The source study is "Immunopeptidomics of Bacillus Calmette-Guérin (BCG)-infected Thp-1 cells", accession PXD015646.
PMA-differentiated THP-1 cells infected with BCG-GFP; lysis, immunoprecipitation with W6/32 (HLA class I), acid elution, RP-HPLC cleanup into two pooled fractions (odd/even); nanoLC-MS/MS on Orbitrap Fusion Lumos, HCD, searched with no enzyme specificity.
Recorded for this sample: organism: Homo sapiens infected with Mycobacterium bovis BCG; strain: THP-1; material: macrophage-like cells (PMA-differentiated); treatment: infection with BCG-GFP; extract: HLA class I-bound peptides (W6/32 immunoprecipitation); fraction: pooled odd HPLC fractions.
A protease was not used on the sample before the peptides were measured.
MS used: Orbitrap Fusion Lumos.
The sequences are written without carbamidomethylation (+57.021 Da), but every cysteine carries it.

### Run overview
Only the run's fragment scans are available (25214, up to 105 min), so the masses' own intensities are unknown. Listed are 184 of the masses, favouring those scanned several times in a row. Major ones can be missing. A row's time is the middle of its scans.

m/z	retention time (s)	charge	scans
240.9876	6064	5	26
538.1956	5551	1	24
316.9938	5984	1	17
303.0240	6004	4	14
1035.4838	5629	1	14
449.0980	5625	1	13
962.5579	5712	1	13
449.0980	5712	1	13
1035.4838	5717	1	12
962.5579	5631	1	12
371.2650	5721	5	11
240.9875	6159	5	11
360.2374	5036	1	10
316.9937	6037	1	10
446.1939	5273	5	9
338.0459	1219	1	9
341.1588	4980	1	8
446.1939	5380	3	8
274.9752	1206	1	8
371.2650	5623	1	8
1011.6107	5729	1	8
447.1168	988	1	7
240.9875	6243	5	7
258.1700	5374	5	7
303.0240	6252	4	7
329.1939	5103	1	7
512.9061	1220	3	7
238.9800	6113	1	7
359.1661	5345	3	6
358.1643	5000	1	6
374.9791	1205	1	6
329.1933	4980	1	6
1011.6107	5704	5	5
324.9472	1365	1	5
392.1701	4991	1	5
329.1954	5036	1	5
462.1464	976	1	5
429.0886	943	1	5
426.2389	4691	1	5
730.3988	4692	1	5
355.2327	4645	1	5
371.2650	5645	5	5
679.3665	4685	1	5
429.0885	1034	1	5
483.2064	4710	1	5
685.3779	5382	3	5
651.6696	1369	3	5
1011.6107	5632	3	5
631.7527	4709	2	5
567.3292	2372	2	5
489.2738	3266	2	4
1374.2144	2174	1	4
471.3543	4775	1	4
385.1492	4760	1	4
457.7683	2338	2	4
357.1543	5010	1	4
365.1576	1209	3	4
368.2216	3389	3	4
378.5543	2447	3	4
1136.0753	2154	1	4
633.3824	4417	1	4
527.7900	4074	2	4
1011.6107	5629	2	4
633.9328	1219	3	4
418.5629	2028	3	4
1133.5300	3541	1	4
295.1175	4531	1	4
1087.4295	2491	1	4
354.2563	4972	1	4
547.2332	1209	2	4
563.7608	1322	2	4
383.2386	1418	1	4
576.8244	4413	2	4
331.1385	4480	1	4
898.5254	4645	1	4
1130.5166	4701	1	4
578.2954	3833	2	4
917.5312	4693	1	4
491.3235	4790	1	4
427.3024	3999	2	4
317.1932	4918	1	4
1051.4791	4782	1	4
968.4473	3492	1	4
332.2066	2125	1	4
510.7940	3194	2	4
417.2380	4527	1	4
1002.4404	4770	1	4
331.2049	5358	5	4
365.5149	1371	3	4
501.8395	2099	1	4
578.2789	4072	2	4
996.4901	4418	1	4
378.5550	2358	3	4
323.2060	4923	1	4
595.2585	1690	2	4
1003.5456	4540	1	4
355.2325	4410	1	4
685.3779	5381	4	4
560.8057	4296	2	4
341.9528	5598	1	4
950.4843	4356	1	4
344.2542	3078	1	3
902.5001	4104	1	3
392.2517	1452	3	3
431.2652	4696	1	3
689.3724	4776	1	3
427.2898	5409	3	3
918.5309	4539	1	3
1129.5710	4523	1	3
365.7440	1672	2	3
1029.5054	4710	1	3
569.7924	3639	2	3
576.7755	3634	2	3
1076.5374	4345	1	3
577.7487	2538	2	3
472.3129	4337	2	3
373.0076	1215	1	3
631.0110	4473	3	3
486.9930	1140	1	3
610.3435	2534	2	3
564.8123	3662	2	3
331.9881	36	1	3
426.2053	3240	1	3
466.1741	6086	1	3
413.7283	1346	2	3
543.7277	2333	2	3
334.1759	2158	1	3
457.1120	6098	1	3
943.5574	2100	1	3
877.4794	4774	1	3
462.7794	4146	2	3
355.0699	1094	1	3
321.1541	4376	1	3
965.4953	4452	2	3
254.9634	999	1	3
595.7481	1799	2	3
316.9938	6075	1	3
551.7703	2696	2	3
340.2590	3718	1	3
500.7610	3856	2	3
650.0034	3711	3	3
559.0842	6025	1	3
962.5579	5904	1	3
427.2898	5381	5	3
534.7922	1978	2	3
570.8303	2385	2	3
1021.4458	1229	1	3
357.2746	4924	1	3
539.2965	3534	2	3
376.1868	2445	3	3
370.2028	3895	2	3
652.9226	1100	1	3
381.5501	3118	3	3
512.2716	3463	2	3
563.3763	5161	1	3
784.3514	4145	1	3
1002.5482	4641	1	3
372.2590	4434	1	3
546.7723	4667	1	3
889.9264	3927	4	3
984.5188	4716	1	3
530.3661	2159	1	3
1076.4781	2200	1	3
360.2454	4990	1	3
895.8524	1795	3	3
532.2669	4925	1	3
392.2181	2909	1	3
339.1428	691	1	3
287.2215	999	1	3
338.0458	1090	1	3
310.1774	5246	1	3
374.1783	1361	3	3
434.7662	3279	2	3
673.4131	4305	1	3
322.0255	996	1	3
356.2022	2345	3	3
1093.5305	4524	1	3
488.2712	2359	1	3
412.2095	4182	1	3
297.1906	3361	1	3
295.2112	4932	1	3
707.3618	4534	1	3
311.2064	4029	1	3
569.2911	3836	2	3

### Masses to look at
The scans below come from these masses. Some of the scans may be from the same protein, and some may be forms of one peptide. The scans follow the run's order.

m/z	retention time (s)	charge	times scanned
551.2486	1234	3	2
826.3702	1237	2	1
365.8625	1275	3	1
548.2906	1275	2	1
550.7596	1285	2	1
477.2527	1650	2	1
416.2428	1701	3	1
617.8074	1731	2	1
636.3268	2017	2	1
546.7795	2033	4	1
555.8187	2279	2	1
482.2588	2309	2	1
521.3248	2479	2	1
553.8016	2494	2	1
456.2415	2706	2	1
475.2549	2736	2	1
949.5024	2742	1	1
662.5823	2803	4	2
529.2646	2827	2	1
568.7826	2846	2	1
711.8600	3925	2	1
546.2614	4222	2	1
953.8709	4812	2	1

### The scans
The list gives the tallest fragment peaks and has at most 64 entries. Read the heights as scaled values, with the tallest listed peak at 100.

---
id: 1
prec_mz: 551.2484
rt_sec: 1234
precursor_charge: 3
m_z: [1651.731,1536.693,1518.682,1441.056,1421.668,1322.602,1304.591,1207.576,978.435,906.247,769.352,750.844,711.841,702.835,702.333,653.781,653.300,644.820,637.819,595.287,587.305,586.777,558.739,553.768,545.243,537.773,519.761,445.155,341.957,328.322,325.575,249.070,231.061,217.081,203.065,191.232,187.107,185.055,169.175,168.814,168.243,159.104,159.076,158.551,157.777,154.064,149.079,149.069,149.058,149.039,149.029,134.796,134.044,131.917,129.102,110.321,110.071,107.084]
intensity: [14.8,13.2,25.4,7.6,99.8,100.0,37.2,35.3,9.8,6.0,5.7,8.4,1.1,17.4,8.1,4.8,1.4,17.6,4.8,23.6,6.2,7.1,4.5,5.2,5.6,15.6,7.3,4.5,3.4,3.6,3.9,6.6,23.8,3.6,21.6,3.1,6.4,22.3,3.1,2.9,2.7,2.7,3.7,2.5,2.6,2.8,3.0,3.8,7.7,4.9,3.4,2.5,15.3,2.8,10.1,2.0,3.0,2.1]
Ions assigned: y1 = 134.044; y2 = 249.070; y8 = 978.435; y9 2+ = 553.768; y10 = 1207.576; y11 = 1322.602; y12 = 1421.668; y13 = 1536.693; b2 = 231.061; b4 = 445.155; b11 2+ = 637.819; b12 2+ = 702.333; b13 = 1518.682; y10-H2O 2+ = 595.287; y11-H2O = 1304.591; b13-H2O 2+ = 750.844; a2 = 203.065; precursor-H2O 3+ = 545.243; precursor = 1651.731; internal DT = 217.081
Proposed peptide: DDVDTKKQKTDEDD (0.99)
Protein: Prothymosin alpha (PTMA, P06454, Homo sapiens)

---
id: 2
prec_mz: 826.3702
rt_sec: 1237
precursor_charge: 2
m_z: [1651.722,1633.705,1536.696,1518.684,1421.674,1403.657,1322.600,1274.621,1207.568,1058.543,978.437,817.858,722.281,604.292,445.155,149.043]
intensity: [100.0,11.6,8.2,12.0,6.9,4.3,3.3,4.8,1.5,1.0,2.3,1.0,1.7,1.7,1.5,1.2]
The same neutral mass as scan 1, in a different charge state and at about the same time. Shared peaks include scan 1's b4, b13, y8, y10, y11, y12 and y13.
Ions assigned: y6 = 722.281; y8 = 978.437; y10 = 1207.568; y10 2+ = 604.292; y11 = 1322.600; y12 = 1421.674; y13 = 1536.696; b4 = 445.155; b9 = 1058.543; b11 = 1274.621; b12 = 1403.657; b13 = 1518.684; precursor-NH3 2+ = 817.858; precursor = 1651.722
Proposed peptide: DDVDTKKQKTDEDD (0.99)
Protein: Prothymosin alpha (PTMA, P06454, Homo sapiens)

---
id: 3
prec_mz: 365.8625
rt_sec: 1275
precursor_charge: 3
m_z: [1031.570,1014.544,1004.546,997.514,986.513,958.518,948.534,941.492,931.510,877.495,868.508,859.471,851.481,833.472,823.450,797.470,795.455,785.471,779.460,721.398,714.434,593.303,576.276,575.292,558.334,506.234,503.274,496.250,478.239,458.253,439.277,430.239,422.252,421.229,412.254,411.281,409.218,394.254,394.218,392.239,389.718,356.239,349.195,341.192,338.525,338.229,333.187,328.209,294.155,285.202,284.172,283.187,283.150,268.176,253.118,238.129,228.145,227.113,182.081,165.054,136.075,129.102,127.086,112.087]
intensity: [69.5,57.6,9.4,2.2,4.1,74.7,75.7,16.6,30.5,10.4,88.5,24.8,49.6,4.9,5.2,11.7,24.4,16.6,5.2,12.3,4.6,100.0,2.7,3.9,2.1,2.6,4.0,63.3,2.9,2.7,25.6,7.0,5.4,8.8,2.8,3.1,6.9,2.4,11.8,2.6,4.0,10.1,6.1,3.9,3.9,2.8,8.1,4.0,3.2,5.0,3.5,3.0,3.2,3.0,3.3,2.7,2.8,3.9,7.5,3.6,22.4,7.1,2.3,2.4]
Ions assigned: y1 = 182.081; y2 = 253.118; y3 = 409.218; y4 = 496.250; y5 = 593.303; y6 = 721.398; y7 = 877.495; y8 = 948.534; b4 = 503.274; y4-H2O = 478.239; y5-H2O = 575.292; y5-NH3 = 576.276; y8-NH3 = 931.510; b4-CH4SO = 439.277; b7-CH4SO = 779.460; internal PSR = 341.192; internal ARK = 356.239; immonium R-NH3 = 112.087; immonium Y = 136.075
Proposed peptide: M(+15.99)ARKPSRAY (0.99)
Protein: Deoxyribonuclease-2-alpha (DNASE2, O00115, Homo sapiens)

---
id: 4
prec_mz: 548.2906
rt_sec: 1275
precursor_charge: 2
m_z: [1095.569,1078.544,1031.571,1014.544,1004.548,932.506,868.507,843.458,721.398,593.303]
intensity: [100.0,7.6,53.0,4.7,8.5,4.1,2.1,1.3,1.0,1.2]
Ions assigned: y5 = 593.303; y6 = 721.398; b7 = 843.458; precursor = 1095.569
Proposed peptide: M(+15.99)ARKPSRAY (0.90)
Protein: Deoxyribonuclease-2-alpha (DNASE2, O00115, Homo sapiens)

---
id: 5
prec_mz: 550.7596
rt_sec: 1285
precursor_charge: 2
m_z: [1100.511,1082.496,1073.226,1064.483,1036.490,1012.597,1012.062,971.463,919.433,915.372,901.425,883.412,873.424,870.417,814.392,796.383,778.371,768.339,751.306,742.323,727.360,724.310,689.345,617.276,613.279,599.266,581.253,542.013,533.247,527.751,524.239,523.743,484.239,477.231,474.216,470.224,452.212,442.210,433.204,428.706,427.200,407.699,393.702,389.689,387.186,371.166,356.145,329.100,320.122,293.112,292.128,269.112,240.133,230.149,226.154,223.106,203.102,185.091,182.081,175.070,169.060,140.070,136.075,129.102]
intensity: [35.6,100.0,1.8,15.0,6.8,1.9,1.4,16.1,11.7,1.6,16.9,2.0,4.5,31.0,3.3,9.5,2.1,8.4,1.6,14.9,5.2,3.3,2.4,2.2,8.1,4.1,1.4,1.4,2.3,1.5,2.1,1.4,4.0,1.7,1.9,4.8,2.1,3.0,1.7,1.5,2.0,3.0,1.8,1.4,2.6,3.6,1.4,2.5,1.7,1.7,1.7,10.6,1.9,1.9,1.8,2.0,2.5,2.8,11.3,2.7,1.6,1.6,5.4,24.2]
Ions assigned: y1 = 182.081; y2 = 269.112; y3 = 356.145; y4 = 484.239; y5 = 613.279; y6 = 742.323; y7 = 870.417; y8 = 971.463; b5 = 617.276; b8 = 919.433; y6-H2O = 724.310; y7-NH3 2+ = 427.200; y8-H2O 2+ = 477.231; b4-H2O = 470.224; b5-H2O = 599.266; b6-H2O = 727.360; b7-H2O = 814.392; b7-H2O 2+ = 407.699; b8-H2O = 901.425; a2 = 203.102; precursor = 1100.511; internal KEE = 387.186; internal EEKS = 474.216; immonium Y = 136.075
Proposed peptide: ETKEEKSSY (0.99)
Protein: Ras-responsive element-binding protein 1 (RREB1, Q92766, Homo sapiens)

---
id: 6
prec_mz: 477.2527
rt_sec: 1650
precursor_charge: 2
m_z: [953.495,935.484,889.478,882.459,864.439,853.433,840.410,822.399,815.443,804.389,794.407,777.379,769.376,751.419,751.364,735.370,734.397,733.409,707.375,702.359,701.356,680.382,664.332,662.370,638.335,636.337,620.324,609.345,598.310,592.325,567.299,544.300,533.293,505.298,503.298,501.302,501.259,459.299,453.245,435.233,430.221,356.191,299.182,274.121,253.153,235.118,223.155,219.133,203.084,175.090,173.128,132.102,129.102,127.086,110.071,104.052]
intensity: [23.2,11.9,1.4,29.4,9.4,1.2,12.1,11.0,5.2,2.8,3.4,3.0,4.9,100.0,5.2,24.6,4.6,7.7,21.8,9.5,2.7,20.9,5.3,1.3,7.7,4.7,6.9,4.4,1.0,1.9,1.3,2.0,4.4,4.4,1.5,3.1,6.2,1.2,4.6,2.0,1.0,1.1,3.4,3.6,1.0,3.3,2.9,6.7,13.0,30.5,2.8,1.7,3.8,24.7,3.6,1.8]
Ions assigned: y1 = 132.102; y2 = 219.133; y3 = 356.191; y4 = 453.245; y5 = 609.345; y6 = 680.382; y7 = 751.419; y8 = 882.459; b2 = 203.084; b3 = 274.121; b5 = 501.259; b6 = 598.310; b7 = 735.370; b8 = 822.399; y4-H2O = 435.233; y6-H2O = 662.370; y7-H2O = 733.409; y7-NH3 = 734.397; b8-H2O = 804.389; a2 = 175.090; a7 = 707.375; a8 = 794.407; precursor = 953.495; internal PH = 235.118; internal AAR = 299.182; internal MAAR = 430.221; immonium M = 104.052; immonium H = 110.071
Proposed peptide: AMAARPHSI (0.99)
Protein: Heterogeneous nuclear ribonucleoproteins A2/B1 (HNRNPA2B1, P22626, Homo sapiens)

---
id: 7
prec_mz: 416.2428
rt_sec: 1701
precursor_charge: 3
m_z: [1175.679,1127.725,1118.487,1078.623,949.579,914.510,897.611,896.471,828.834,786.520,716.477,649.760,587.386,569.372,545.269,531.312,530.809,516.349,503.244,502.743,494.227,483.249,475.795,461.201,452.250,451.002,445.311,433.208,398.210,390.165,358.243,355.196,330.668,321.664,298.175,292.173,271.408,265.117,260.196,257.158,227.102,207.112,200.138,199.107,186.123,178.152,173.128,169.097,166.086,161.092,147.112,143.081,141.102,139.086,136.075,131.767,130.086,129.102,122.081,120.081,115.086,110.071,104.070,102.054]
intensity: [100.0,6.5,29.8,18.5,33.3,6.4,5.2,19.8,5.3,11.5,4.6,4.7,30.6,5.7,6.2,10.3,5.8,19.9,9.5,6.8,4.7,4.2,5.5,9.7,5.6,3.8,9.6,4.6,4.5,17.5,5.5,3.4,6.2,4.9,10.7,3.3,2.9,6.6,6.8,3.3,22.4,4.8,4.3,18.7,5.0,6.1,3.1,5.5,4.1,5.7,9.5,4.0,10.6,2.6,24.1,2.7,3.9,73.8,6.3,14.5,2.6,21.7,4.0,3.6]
Ions assigned: y1 = 147.112; y2 = 260.196; y4 = 445.311; y5 = 516.349; y6 = 587.386; y7 2+ = 358.243; y8 = 786.520; y9 = 949.579; y10 = 1078.623; y11 = 1175.679; b2 = 169.097; b4 = 461.201; b6 2+ = 330.668; y1-H2O = 129.102; y1-NH3 = 130.086; y10-H2O 2+ = 530.809; b6-H2O 2+ = 321.664; a2 = 141.102; a4 = 433.208; internal AA-CO = 115.086; internal AA = 143.081; internal GK = 186.123; internal PE-CO = 199.107; internal AK = 200.138; internal PE = 227.102; internal AGK = 257.158; internal PEY = 390.165; immonium E = 102.054; immonium Y = 136.075
Proposed peptide: APEYAKAAGKLK (0.99)
Protein: Protein disulfide-isomerase (P4HB, P07237, Homo sapiens)

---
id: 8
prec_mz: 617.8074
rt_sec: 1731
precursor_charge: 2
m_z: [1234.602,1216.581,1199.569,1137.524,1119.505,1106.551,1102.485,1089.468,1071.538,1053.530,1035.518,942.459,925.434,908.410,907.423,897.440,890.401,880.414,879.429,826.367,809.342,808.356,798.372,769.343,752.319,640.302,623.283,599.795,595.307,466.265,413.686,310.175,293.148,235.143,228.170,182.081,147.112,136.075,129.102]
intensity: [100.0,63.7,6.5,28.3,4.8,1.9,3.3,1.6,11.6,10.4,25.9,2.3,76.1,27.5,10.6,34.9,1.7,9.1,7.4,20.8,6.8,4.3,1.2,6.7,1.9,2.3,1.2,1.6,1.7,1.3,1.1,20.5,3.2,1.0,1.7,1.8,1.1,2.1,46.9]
Ions assigned: y1 = 182.081; y2 = 310.175; y4 = 466.265; y5 = 595.307; y9 = 1106.551; b5 = 640.302; b6 = 769.343; b7 = 826.367; b7 2+ = 413.686; b8 = 925.434; b9 = 1053.530; y2-NH3 = 293.148; b5-NH3 = 623.283; b6-NH3 = 752.319; b7-H2O = 808.356; b7-NH3 = 809.342; b8-H2O = 907.423; b8-NH3 = 908.410; b9-H2O = 1035.518; a7 = 798.372; a8 = 897.440; precursor = 1234.602; internal VK = 228.170; immonium Y = 136.075
Proposed peptide: QPREEEGVKY (0.99)
Protein: DEP domain-containing mTOR-interacting protein (DEPTOR, Q8TB45, Homo sapiens)

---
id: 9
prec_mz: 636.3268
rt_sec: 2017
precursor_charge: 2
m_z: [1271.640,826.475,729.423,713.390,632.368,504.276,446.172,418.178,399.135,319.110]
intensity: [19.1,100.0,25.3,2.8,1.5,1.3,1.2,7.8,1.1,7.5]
Ions assigned: no assignments
Proposed peptide: none found

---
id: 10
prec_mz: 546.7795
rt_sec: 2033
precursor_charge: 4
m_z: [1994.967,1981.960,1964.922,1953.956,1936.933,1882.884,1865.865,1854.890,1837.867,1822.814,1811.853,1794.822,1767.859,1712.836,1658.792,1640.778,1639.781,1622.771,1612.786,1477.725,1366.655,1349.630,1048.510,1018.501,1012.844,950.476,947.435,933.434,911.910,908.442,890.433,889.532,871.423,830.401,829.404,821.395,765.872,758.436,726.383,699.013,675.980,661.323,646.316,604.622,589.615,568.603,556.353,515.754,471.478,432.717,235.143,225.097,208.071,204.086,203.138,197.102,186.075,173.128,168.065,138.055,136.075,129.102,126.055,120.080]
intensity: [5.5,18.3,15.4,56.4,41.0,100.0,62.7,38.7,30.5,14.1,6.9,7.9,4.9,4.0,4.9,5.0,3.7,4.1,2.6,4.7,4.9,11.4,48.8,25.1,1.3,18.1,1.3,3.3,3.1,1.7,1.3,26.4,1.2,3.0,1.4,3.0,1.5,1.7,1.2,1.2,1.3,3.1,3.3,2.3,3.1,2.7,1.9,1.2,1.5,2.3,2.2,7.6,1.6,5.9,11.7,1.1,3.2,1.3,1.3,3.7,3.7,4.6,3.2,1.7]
Ions assigned: y2 = 203.138; b2 = 225.097; b8 = 950.476; b11 = 1349.630; b12 = 1477.725; b13 = 1640.778; b15 = 1811.853; b15 3+ = 604.622; b16 = 1882.884; b17 = 1981.960; b17 3+ = 661.323; b18 3+ = 699.013; b13-H2O = 1622.771; b15-NH3 = 1794.822; b16-NH3 = 1865.865; b16-NH3 2+ = 933.434; b17-NH3 = 1964.922; a2 = 197.102; a13 = 1612.786; a16 = 1854.890; a17 = 1953.956; immonium F = 120.080; immonium Y = 136.075
Proposed peptide: SHQKRTPDFHDKYGNAVLA (0.99)
Protein: Cytochrome c oxidase subunit 7B, mitochondrial (COX7B, P24311, Homo sapiens)

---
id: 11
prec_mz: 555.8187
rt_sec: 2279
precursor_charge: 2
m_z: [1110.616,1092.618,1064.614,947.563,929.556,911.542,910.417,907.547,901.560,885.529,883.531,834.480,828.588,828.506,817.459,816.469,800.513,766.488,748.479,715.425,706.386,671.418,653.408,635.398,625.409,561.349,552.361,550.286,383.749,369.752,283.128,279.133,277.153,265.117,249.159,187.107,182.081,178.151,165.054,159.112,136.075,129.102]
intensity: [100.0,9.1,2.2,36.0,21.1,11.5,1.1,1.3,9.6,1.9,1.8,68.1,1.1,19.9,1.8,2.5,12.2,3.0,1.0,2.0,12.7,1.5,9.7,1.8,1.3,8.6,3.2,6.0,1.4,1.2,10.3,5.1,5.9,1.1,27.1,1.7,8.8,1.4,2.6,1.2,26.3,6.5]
Ions assigned: y1 = 182.081; y2 = 283.128; y5 = 550.286; y6 = 706.386; y7 = 834.480; y8 = 947.563; b2 = 277.153; b4 = 561.349; b6 = 715.425; b7 = 828.506; b8 = 929.556; y2-H2O = 265.117; y7-H2O = 816.469; y7-NH3 = 817.459; b8-H2O = 911.542; a2 = 249.159; a7 = 800.513; a8 = 901.560; immonium Y = 136.075
Proposed peptide: YLKRPGLTY (0.99)
Protein: DNA-directed RNA polymerase III subunit RPC1 (POLR3A, O14802, Homo sapiens)

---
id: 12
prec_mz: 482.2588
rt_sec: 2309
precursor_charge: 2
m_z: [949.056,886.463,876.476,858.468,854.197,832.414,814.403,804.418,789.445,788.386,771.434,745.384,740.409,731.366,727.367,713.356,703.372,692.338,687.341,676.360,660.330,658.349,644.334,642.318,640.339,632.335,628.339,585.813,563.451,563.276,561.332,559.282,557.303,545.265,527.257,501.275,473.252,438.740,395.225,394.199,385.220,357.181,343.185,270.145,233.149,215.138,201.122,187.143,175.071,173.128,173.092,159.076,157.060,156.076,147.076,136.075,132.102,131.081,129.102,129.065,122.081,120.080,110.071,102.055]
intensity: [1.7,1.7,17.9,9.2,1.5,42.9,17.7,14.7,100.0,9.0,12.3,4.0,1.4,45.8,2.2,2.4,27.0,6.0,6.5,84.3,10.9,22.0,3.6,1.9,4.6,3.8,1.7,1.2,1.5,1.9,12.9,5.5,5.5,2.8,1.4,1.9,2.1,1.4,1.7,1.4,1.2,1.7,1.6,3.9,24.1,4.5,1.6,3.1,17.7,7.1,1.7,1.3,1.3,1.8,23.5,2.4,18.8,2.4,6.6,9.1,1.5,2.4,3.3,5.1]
Ions assigned: y1 = 132.102; y2 = 233.149; y5 = 561.332; y6 = 676.360; y7 = 789.445; y7 2+ = 395.225; y8 = 876.476; y8 2+ = 438.740; b2 = 175.071; b5 = 559.282; b6 = 660.330; b7 = 731.366; b8 = 832.414; y2-H2O = 215.138; y6-H2O = 658.349; y7-H2O = 771.434; y8-H2O = 858.468; b2-H2O = 157.060; b3-H2O = 270.145; b6-H2O = 642.318; b7-H2O = 713.356; b7-H2O 2+ = 357.181; b8-H2O = 814.403; a2 = 147.076; a6 = 632.335; a7 = 703.372; a8 = 804.418; precursor-H2O 2+ = 473.252; internal TA = 173.092; internal SI-CO = 173.128; internal SI = 201.122; internal IDR = 385.220
Proposed peptide: SSIDRTATL (0.99)
Protein: Inhibitor of nuclear factor kappa-B kinase-interacting protein (IKBIP, Q70UQ0, Homo sapiens)

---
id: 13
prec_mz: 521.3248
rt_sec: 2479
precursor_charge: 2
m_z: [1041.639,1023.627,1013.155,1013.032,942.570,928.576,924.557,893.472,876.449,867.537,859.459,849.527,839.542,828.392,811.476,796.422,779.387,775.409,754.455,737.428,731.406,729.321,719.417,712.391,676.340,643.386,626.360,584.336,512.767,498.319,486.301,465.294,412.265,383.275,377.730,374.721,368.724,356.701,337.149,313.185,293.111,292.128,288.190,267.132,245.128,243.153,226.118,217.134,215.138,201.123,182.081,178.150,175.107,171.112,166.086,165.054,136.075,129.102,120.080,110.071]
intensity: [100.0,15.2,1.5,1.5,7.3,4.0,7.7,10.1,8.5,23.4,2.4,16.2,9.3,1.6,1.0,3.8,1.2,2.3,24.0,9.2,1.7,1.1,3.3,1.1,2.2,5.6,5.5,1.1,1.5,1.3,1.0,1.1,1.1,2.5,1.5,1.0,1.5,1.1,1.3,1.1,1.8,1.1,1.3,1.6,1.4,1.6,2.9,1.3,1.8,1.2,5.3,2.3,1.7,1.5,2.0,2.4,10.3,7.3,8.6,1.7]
Ions assigned: y2 = 175.107; y3 = 288.190; b3 = 383.275; b5 = 626.360; b6 = 754.455; b6 2+ = 377.730; b7 = 867.537; b8 = 924.557; b6-NH3 = 737.428; b6-H2O 2+ = 368.724; b7-H2O = 849.527; a7 = 839.542; precursor = 1041.639
Proposed peptide: RLLENKIGV (0.90)
Protein: Tryptophan 2,3-dioxygenase (TDO2, P48775, Homo sapiens)

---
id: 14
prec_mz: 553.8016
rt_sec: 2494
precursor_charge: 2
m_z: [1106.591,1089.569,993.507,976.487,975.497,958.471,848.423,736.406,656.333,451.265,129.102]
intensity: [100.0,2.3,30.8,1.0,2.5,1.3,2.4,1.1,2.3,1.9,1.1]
Ions assigned: y3 = 451.265; y5 = 736.406; y7 = 993.507; b5 = 656.333; b7 = 975.497; y6-NH3 = 848.423; y7-NH3 = 976.487; b7-NH3 = 958.471; precursor = 1106.591
Proposed peptide: LQEREYRL (0.99)
Protein: SWI/SNF-related matrix-associated actin-dependent regulator of chromatin subfamily A member 2 (SMARCA2, P51531, Homo sapiens) (or a close relative)

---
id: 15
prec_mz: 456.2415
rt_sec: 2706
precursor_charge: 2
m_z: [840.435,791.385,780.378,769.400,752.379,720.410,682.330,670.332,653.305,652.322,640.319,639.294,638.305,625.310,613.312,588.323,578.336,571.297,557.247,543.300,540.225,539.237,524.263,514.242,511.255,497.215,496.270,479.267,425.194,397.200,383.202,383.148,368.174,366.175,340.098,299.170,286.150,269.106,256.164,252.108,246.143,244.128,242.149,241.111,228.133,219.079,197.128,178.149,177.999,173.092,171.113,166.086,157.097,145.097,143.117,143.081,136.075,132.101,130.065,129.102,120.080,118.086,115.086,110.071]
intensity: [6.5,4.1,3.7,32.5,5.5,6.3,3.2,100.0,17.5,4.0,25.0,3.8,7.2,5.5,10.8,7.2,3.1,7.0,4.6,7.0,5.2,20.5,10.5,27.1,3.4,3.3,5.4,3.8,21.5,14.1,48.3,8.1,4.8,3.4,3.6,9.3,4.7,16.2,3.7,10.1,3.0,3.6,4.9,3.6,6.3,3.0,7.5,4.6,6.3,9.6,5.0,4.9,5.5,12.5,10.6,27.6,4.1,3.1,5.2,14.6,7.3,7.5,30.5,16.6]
Ions assigned: y1 = 132.101; y2 = 246.143; y3 = 383.202; y4 = 514.242; y5 = 613.312; y6 = 670.332; y7 = 769.400; y8 = 840.435; b2 = 143.081; b3 = 242.149; b4 = 299.170; b8 = 780.378; y2-H2O = 228.133; y3-NH3 = 366.175; y4-NH3 = 497.215; y6-NH3 = 653.305; y7-NH3 = 752.379; a2 = 115.086; internal VG-CO = 129.102; internal AV-CO = 143.117; internal VG = 157.097; internal AV = 171.113; internal MH-CO = 241.111; internal HN = 252.108; internal VGV = 256.164; internal MH = 269.106; internal VMH = 368.174; internal MHN = 383.148; internal GVMH = 425.194; immonium H = 110.071
Proposed peptide: AAVGVMHNL (0.99)
Protein: PH domain leucine-rich repeat-containing protein phosphatase 1 (PHLPP1, O60346, Homo sapiens)

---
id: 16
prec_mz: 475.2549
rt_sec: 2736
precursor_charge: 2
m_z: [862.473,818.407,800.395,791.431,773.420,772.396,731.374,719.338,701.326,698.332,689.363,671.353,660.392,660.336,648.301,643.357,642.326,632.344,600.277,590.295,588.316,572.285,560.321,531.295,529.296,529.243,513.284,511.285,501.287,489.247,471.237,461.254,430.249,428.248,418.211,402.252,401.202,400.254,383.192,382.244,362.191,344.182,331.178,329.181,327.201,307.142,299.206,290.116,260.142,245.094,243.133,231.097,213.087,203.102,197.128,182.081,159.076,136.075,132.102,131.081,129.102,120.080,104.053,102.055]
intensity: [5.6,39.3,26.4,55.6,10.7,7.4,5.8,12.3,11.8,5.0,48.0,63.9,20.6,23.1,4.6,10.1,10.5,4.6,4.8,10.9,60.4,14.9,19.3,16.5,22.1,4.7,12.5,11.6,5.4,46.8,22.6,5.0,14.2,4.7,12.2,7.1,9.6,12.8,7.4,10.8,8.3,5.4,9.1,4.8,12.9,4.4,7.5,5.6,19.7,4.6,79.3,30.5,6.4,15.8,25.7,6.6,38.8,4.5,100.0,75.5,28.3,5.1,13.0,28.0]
Ions assigned: y1 = 132.102; y3 = 362.191; y6 = 660.392; y7 = 791.431; y8 = 862.473; b2 = 159.076; b3 = 290.116; b4 = 418.211; b5 = 489.247; b6 = 588.316; b7 = 689.363; b8 = 818.407; y2-H2O = 243.133; y3-H2O = 344.182; y7-H2O = 773.420; b5-H2O = 471.237; b7-H2O = 671.353; b8-H2O = 800.395; a2 = 131.081; a5 = 461.254; a6 = 560.321; internal TE-CO = 203.102; internal TE-H2O = 213.087; internal TE = 231.097; internal MK = 260.142; internal KAV = 299.206; internal AMK = 331.178; internal KAVT = 400.254; internal AVTE = 401.202; internal MKAV = 430.249; immonium E = 102.055; immonium M = 104.053
Proposed peptide: SAMKAVTEL (0.99)
Protein: 14-3-3 protein eta (YWHAH, Q04917, Homo sapiens)

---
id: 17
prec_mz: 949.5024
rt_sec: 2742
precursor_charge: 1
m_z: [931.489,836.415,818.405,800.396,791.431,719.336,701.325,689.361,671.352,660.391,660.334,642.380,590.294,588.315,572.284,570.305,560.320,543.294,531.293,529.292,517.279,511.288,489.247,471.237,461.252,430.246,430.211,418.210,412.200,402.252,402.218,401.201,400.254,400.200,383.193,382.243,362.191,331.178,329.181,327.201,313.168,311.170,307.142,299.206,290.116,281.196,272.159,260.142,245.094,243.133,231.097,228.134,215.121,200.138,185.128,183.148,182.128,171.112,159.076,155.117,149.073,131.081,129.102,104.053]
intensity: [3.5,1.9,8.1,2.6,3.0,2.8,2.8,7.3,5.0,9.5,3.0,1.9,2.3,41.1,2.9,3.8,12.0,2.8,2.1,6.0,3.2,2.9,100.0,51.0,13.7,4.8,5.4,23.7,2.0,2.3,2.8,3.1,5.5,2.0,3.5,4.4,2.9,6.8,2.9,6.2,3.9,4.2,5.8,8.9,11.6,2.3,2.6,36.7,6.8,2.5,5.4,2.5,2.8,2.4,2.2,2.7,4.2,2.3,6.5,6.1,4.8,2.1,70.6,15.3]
Same neutral mass as scan 16, in a different charge state and at about the same time. Shared peaks include that scan's b4, b5, b6, b7, b8, y3, y6 and y7.
Ions assigned: y3 = 362.191; y6 = 660.391; y7 = 791.431; b2 = 159.076; b3 = 290.116; b4 = 418.210; b5 = 489.247; b6 = 588.315; b7 = 689.361; b8 = 818.405; y2-H2O = 243.133; y6-H2O = 642.380; b4-H2O = 400.200; b5-H2O = 471.237; b6-H2O = 570.305; b7-H2O = 671.352; b8-H2O = 800.396; a2 = 131.081; a5 = 461.252; a6 = 560.320; precursor-H2O = 931.489; internal AV = 171.112; internal KA = 200.138; internal TE = 231.097; internal MK = 260.142; internal AVT = 272.159; internal KAV = 299.206; internal AMK = 331.178; internal KAVT = 400.254; internal AVTE = 401.201; internal AMKA = 402.218; internal MKAV = 430.246; immonium M = 104.053
Proposed peptide: SAMKAVTEL (0.99)
Protein: 14-3-3 protein eta (YWHAH, Q04917, Homo sapiens)

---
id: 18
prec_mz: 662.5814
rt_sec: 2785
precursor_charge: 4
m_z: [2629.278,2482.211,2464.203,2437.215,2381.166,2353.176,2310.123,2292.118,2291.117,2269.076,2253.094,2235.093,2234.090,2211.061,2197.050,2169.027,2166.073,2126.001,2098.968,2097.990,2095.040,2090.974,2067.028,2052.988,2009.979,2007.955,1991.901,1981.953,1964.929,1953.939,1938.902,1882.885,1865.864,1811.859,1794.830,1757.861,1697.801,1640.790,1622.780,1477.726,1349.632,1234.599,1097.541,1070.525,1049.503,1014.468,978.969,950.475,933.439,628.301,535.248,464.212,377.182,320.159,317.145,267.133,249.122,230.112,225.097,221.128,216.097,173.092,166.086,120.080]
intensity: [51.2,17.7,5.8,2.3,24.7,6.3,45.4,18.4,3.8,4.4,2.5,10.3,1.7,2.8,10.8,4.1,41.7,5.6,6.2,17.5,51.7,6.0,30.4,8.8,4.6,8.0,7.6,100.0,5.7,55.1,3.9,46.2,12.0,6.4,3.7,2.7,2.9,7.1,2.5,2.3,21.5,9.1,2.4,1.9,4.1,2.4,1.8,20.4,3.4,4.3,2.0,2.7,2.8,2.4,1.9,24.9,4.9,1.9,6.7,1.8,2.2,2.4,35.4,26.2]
Compared with scan 10, the neutral mass is about 463.21 Da heavier. The peaks in common include that scan's b2, b8, b11, b12, b13, b15, b16 and b17.
Ions assigned: y1 = 166.086; y2 = 267.133; b2 = 225.097; b8 = 950.475; b9 = 1097.541; b10 = 1234.599; b11 = 1349.632; b12 = 1477.726; b13 = 1640.790; b14 = 1697.801; b15 = 1811.859; b16 = 1882.885; b16 3+ = 628.301; b17 = 1981.953; b18 = 2095.040; b19 = 2166.073; b20 = 2253.094; b21 = 2310.123; b22 = 2381.166; b23 = 2482.211; y2-H2O = 249.122; y3-H2O = 320.159; y4-H2O = 377.182; y5-H2O = 464.212; y6-H2O = 535.248; b13-H2O = 1622.780; b15-NH3 = 1794.830; b16-NH3 = 1865.864; b17-NH3 = 1964.929; b20-H2O = 2235.093; b21-H2O = 2292.118; b23-H2O = 2464.203; a22 = 2353.176; internal AT = 173.092; internal ASG = 216.097; internal GAT = 230.112; internal SGAT = 317.145; immonium F = 120.080
Proposed peptide: SHQKRTPDFHDKYGNAVLASGATF (0.99)
Protein: Cytochrome c oxidase subunit 7B, mitochondrial (COX7B, P24311, Homo sapiens)

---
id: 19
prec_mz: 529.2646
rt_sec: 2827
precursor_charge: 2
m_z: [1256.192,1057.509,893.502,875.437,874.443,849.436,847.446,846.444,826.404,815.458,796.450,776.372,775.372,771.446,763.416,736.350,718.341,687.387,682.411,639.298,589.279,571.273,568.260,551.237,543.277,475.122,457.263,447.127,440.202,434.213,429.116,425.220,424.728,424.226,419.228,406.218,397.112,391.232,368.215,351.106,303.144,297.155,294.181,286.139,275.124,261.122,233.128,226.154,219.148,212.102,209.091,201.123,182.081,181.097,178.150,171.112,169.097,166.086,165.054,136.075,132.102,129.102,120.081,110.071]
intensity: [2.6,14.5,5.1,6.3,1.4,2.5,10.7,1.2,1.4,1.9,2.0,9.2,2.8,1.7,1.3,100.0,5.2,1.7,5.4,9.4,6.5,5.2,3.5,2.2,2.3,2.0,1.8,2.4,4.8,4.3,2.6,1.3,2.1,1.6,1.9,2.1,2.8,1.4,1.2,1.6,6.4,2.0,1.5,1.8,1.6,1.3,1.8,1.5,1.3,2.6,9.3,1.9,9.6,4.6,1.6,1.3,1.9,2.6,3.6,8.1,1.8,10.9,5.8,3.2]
Ions assigned: y1 = 166.086; y2 = 303.144; y3 = 440.202; y4 = 568.260; y5 = 639.298; y6 = 736.350; y7 = 849.436; y7 2+ = 425.220; b2 = 209.091; b4 = 419.228; y4-NH3 = 551.237; a2 = 181.097; a3 = 294.181; a4 = 391.232; internal PA = 169.097; internal HH = 275.124; internal PAQ = 297.155; internal PAQH = 434.213; internal PAQHH = 571.273; immonium H = 110.071; immonium F = 120.081
Proposed peptide: (-17.03)-QPIPAQHHF (0.99)
Protein: Tyrosine-protein phosphatase non-receptor type 23 (PTPN23, Q9H3S7, Homo sapiens)

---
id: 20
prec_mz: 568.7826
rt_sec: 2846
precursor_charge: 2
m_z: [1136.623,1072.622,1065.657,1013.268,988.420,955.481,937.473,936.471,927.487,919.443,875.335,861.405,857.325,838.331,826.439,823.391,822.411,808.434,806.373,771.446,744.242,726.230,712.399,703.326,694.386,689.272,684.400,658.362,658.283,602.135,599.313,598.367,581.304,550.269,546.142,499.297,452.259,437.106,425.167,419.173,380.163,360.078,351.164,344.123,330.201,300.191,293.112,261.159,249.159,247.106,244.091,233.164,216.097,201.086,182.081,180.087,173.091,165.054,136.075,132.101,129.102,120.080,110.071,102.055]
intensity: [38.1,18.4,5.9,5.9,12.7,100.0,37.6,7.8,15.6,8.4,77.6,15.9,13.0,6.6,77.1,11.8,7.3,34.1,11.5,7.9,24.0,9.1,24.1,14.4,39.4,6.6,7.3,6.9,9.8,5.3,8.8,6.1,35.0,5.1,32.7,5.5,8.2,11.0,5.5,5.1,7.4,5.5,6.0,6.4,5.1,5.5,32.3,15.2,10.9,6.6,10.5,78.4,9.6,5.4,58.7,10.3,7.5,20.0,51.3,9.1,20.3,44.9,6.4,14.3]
Ions assigned: y1 = 182.081; y3 = 425.167; y6 = 823.391; y7 = 936.471; b2 = 201.086; b5 = 599.313; b6 = 712.399; b7 = 826.439; b8 = 955.481; y2-H2O = 293.112; y7-NH3 = 919.443; b4-H2O = 452.259; b5-H2O = 581.304; b6-H2O = 694.386; b7-H2O = 808.434; b8-H2O = 937.473; a1 = 102.055; a2 = 173.091; a6 = 684.400; a8 = 927.487; internal NE-CO = 216.097; internal NE = 244.091; immonium Y = 136.075
Proposed peptide: EAIRELNEY (0.99)
Protein: ER membrane protein complex subunit 2 (EMC2, Q15006, Homo sapiens)

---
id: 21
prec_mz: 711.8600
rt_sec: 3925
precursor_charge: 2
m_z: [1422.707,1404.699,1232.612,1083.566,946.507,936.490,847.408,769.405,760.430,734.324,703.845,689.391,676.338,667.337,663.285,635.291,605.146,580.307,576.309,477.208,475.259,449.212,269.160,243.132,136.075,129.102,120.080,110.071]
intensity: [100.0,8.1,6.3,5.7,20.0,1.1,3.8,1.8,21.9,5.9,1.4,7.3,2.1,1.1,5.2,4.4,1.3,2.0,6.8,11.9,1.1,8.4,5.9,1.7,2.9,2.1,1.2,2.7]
Ions assigned: y4 = 475.259; y5 = 576.309; y6 = 689.391; y7 = 760.430; y8 = 946.507; y9 = 1083.566; b4 = 477.208; b5 = 663.285; b6 = 734.324; b7 = 847.408; b10 = 1232.612; b11 2+ = 667.337; a4 = 449.212; a5 = 635.291; precursor = 1422.707; immonium H = 110.071
Proposed peptide: (-17.03)-QLDHWALTQRTA (0.99)
Protein: Leukocyte-associated immunoglobulin-like receptor 1 (LAIR1, Q6GTX8, Homo sapiens)

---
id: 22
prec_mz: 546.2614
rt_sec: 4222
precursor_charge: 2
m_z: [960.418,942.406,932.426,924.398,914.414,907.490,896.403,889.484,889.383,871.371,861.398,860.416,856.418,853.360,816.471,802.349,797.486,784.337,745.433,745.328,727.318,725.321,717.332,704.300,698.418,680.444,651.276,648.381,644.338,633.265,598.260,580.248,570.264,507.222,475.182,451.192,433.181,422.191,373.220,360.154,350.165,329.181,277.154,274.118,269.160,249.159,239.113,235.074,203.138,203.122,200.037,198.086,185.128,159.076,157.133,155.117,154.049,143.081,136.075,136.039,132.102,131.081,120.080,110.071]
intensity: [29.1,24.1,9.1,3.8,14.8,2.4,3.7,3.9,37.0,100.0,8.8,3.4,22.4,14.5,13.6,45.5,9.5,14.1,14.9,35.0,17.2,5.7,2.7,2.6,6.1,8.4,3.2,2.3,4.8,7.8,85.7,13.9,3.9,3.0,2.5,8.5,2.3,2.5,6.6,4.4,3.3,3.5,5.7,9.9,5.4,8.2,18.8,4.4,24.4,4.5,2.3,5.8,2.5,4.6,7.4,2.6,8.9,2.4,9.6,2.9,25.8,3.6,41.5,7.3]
Ions assigned: y1 = 132.102; y2 = 203.138; b2 = 239.113; b4 = 451.192; b5 = 598.260; b6 = 745.328; b7 = 802.349; b8 = 889.383; b9 = 960.418; y2-H2O = 185.128; y4-H2O = 329.181; b4-H2O = 433.181; b5-H2O = 580.248; b6-H2O = 727.318; b7-H2O = 784.337; b8-H2O = 871.371; b9-H2O = 942.406; a5 = 570.264; a6 = 717.332; a9 = 932.426; internal SA-CO = 131.081; internal SA = 159.076; internal PDF = 360.154; internal PDFF = 507.222; internal PDFFGS = 651.276; immonium H = 110.071; immonium F = 120.080
Proposed peptide: HTPDFFGSAL (0.99)
Protein: Integrin alpha-5 (ITGA5, P08648, Homo sapiens)

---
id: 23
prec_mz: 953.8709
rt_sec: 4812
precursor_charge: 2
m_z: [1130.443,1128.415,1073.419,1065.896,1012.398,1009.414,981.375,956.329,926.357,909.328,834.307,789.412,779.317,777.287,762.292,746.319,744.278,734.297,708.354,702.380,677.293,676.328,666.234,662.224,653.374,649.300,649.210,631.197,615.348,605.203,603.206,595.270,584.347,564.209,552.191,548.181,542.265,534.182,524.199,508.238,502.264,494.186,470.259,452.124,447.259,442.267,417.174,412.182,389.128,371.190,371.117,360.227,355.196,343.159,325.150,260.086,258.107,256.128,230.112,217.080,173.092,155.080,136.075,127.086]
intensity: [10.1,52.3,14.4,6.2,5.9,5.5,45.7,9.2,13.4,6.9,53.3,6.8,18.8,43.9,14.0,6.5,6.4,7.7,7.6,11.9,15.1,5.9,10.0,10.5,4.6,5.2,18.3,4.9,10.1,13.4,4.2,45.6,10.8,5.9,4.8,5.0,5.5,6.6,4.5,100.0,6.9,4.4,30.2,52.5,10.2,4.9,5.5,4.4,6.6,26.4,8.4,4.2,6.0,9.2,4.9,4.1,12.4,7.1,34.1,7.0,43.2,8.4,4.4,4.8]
Ions assigned: no assignments
Proposed peptide: unidentified

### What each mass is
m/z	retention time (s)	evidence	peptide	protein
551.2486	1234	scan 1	DDVDTKKQKTDEDD	PTMA
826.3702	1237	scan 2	DDVDTKKQKTDEDD	PTMA
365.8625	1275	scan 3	M(+15.99)ARKPSRAY	DNASE2
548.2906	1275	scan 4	M(+15.99)ARKPSRAY	DNASE2
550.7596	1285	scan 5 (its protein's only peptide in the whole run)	ETKEEKSSY	RREB1 (rests on one peptide)
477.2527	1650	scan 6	AMAARPHSI	HNRNPA2B1
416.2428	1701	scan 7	APEYAKAAGKLK	P4HB
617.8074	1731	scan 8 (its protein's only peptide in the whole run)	QPREEEGVKY	DEPTOR (rests on one peptide)
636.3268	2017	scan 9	unknown	-
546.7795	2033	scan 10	SHQKRTPDFHDKYGNAVLA	COX7B
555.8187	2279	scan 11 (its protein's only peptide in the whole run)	YLKRPGLTY	POLR3A (rests on one peptide)
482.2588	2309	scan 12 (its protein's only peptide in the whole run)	SSIDRTATL	IKBIP (rests on one peptide)
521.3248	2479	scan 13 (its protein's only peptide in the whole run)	RLLENKIGV	TDO2 (rests on one peptide)
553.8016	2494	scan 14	LQEREYRL	SMARCA2 (or a close relative)
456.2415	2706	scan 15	AAVGVMHNL	PHLPP1
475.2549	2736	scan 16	SAMKAVTEL	YWHAH
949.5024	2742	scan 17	SAMKAVTEL	YWHAH
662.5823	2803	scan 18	SHQKRTPDFHDKYGNAVLASGATF	COX7B
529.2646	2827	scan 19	(-17.03)-QPIPAQHHF	PTPN23
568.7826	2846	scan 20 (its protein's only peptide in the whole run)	EAIRELNEY	EMC2 (rests on one peptide)
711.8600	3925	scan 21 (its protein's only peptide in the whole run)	(-17.03)-QLDHWALTQRTA	LAIR1 (rests on one peptide)
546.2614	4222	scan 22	HTPDFFGSAL	ITGA5
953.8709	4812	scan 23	unknown	-

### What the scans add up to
- Scans 10 and 18: 2 peptides of Cytochrome c oxidase subunit 7B, mitochondrial (COX7B, P24311, Homo sapiens). These scans cover residues 25-48 of its 80 residues.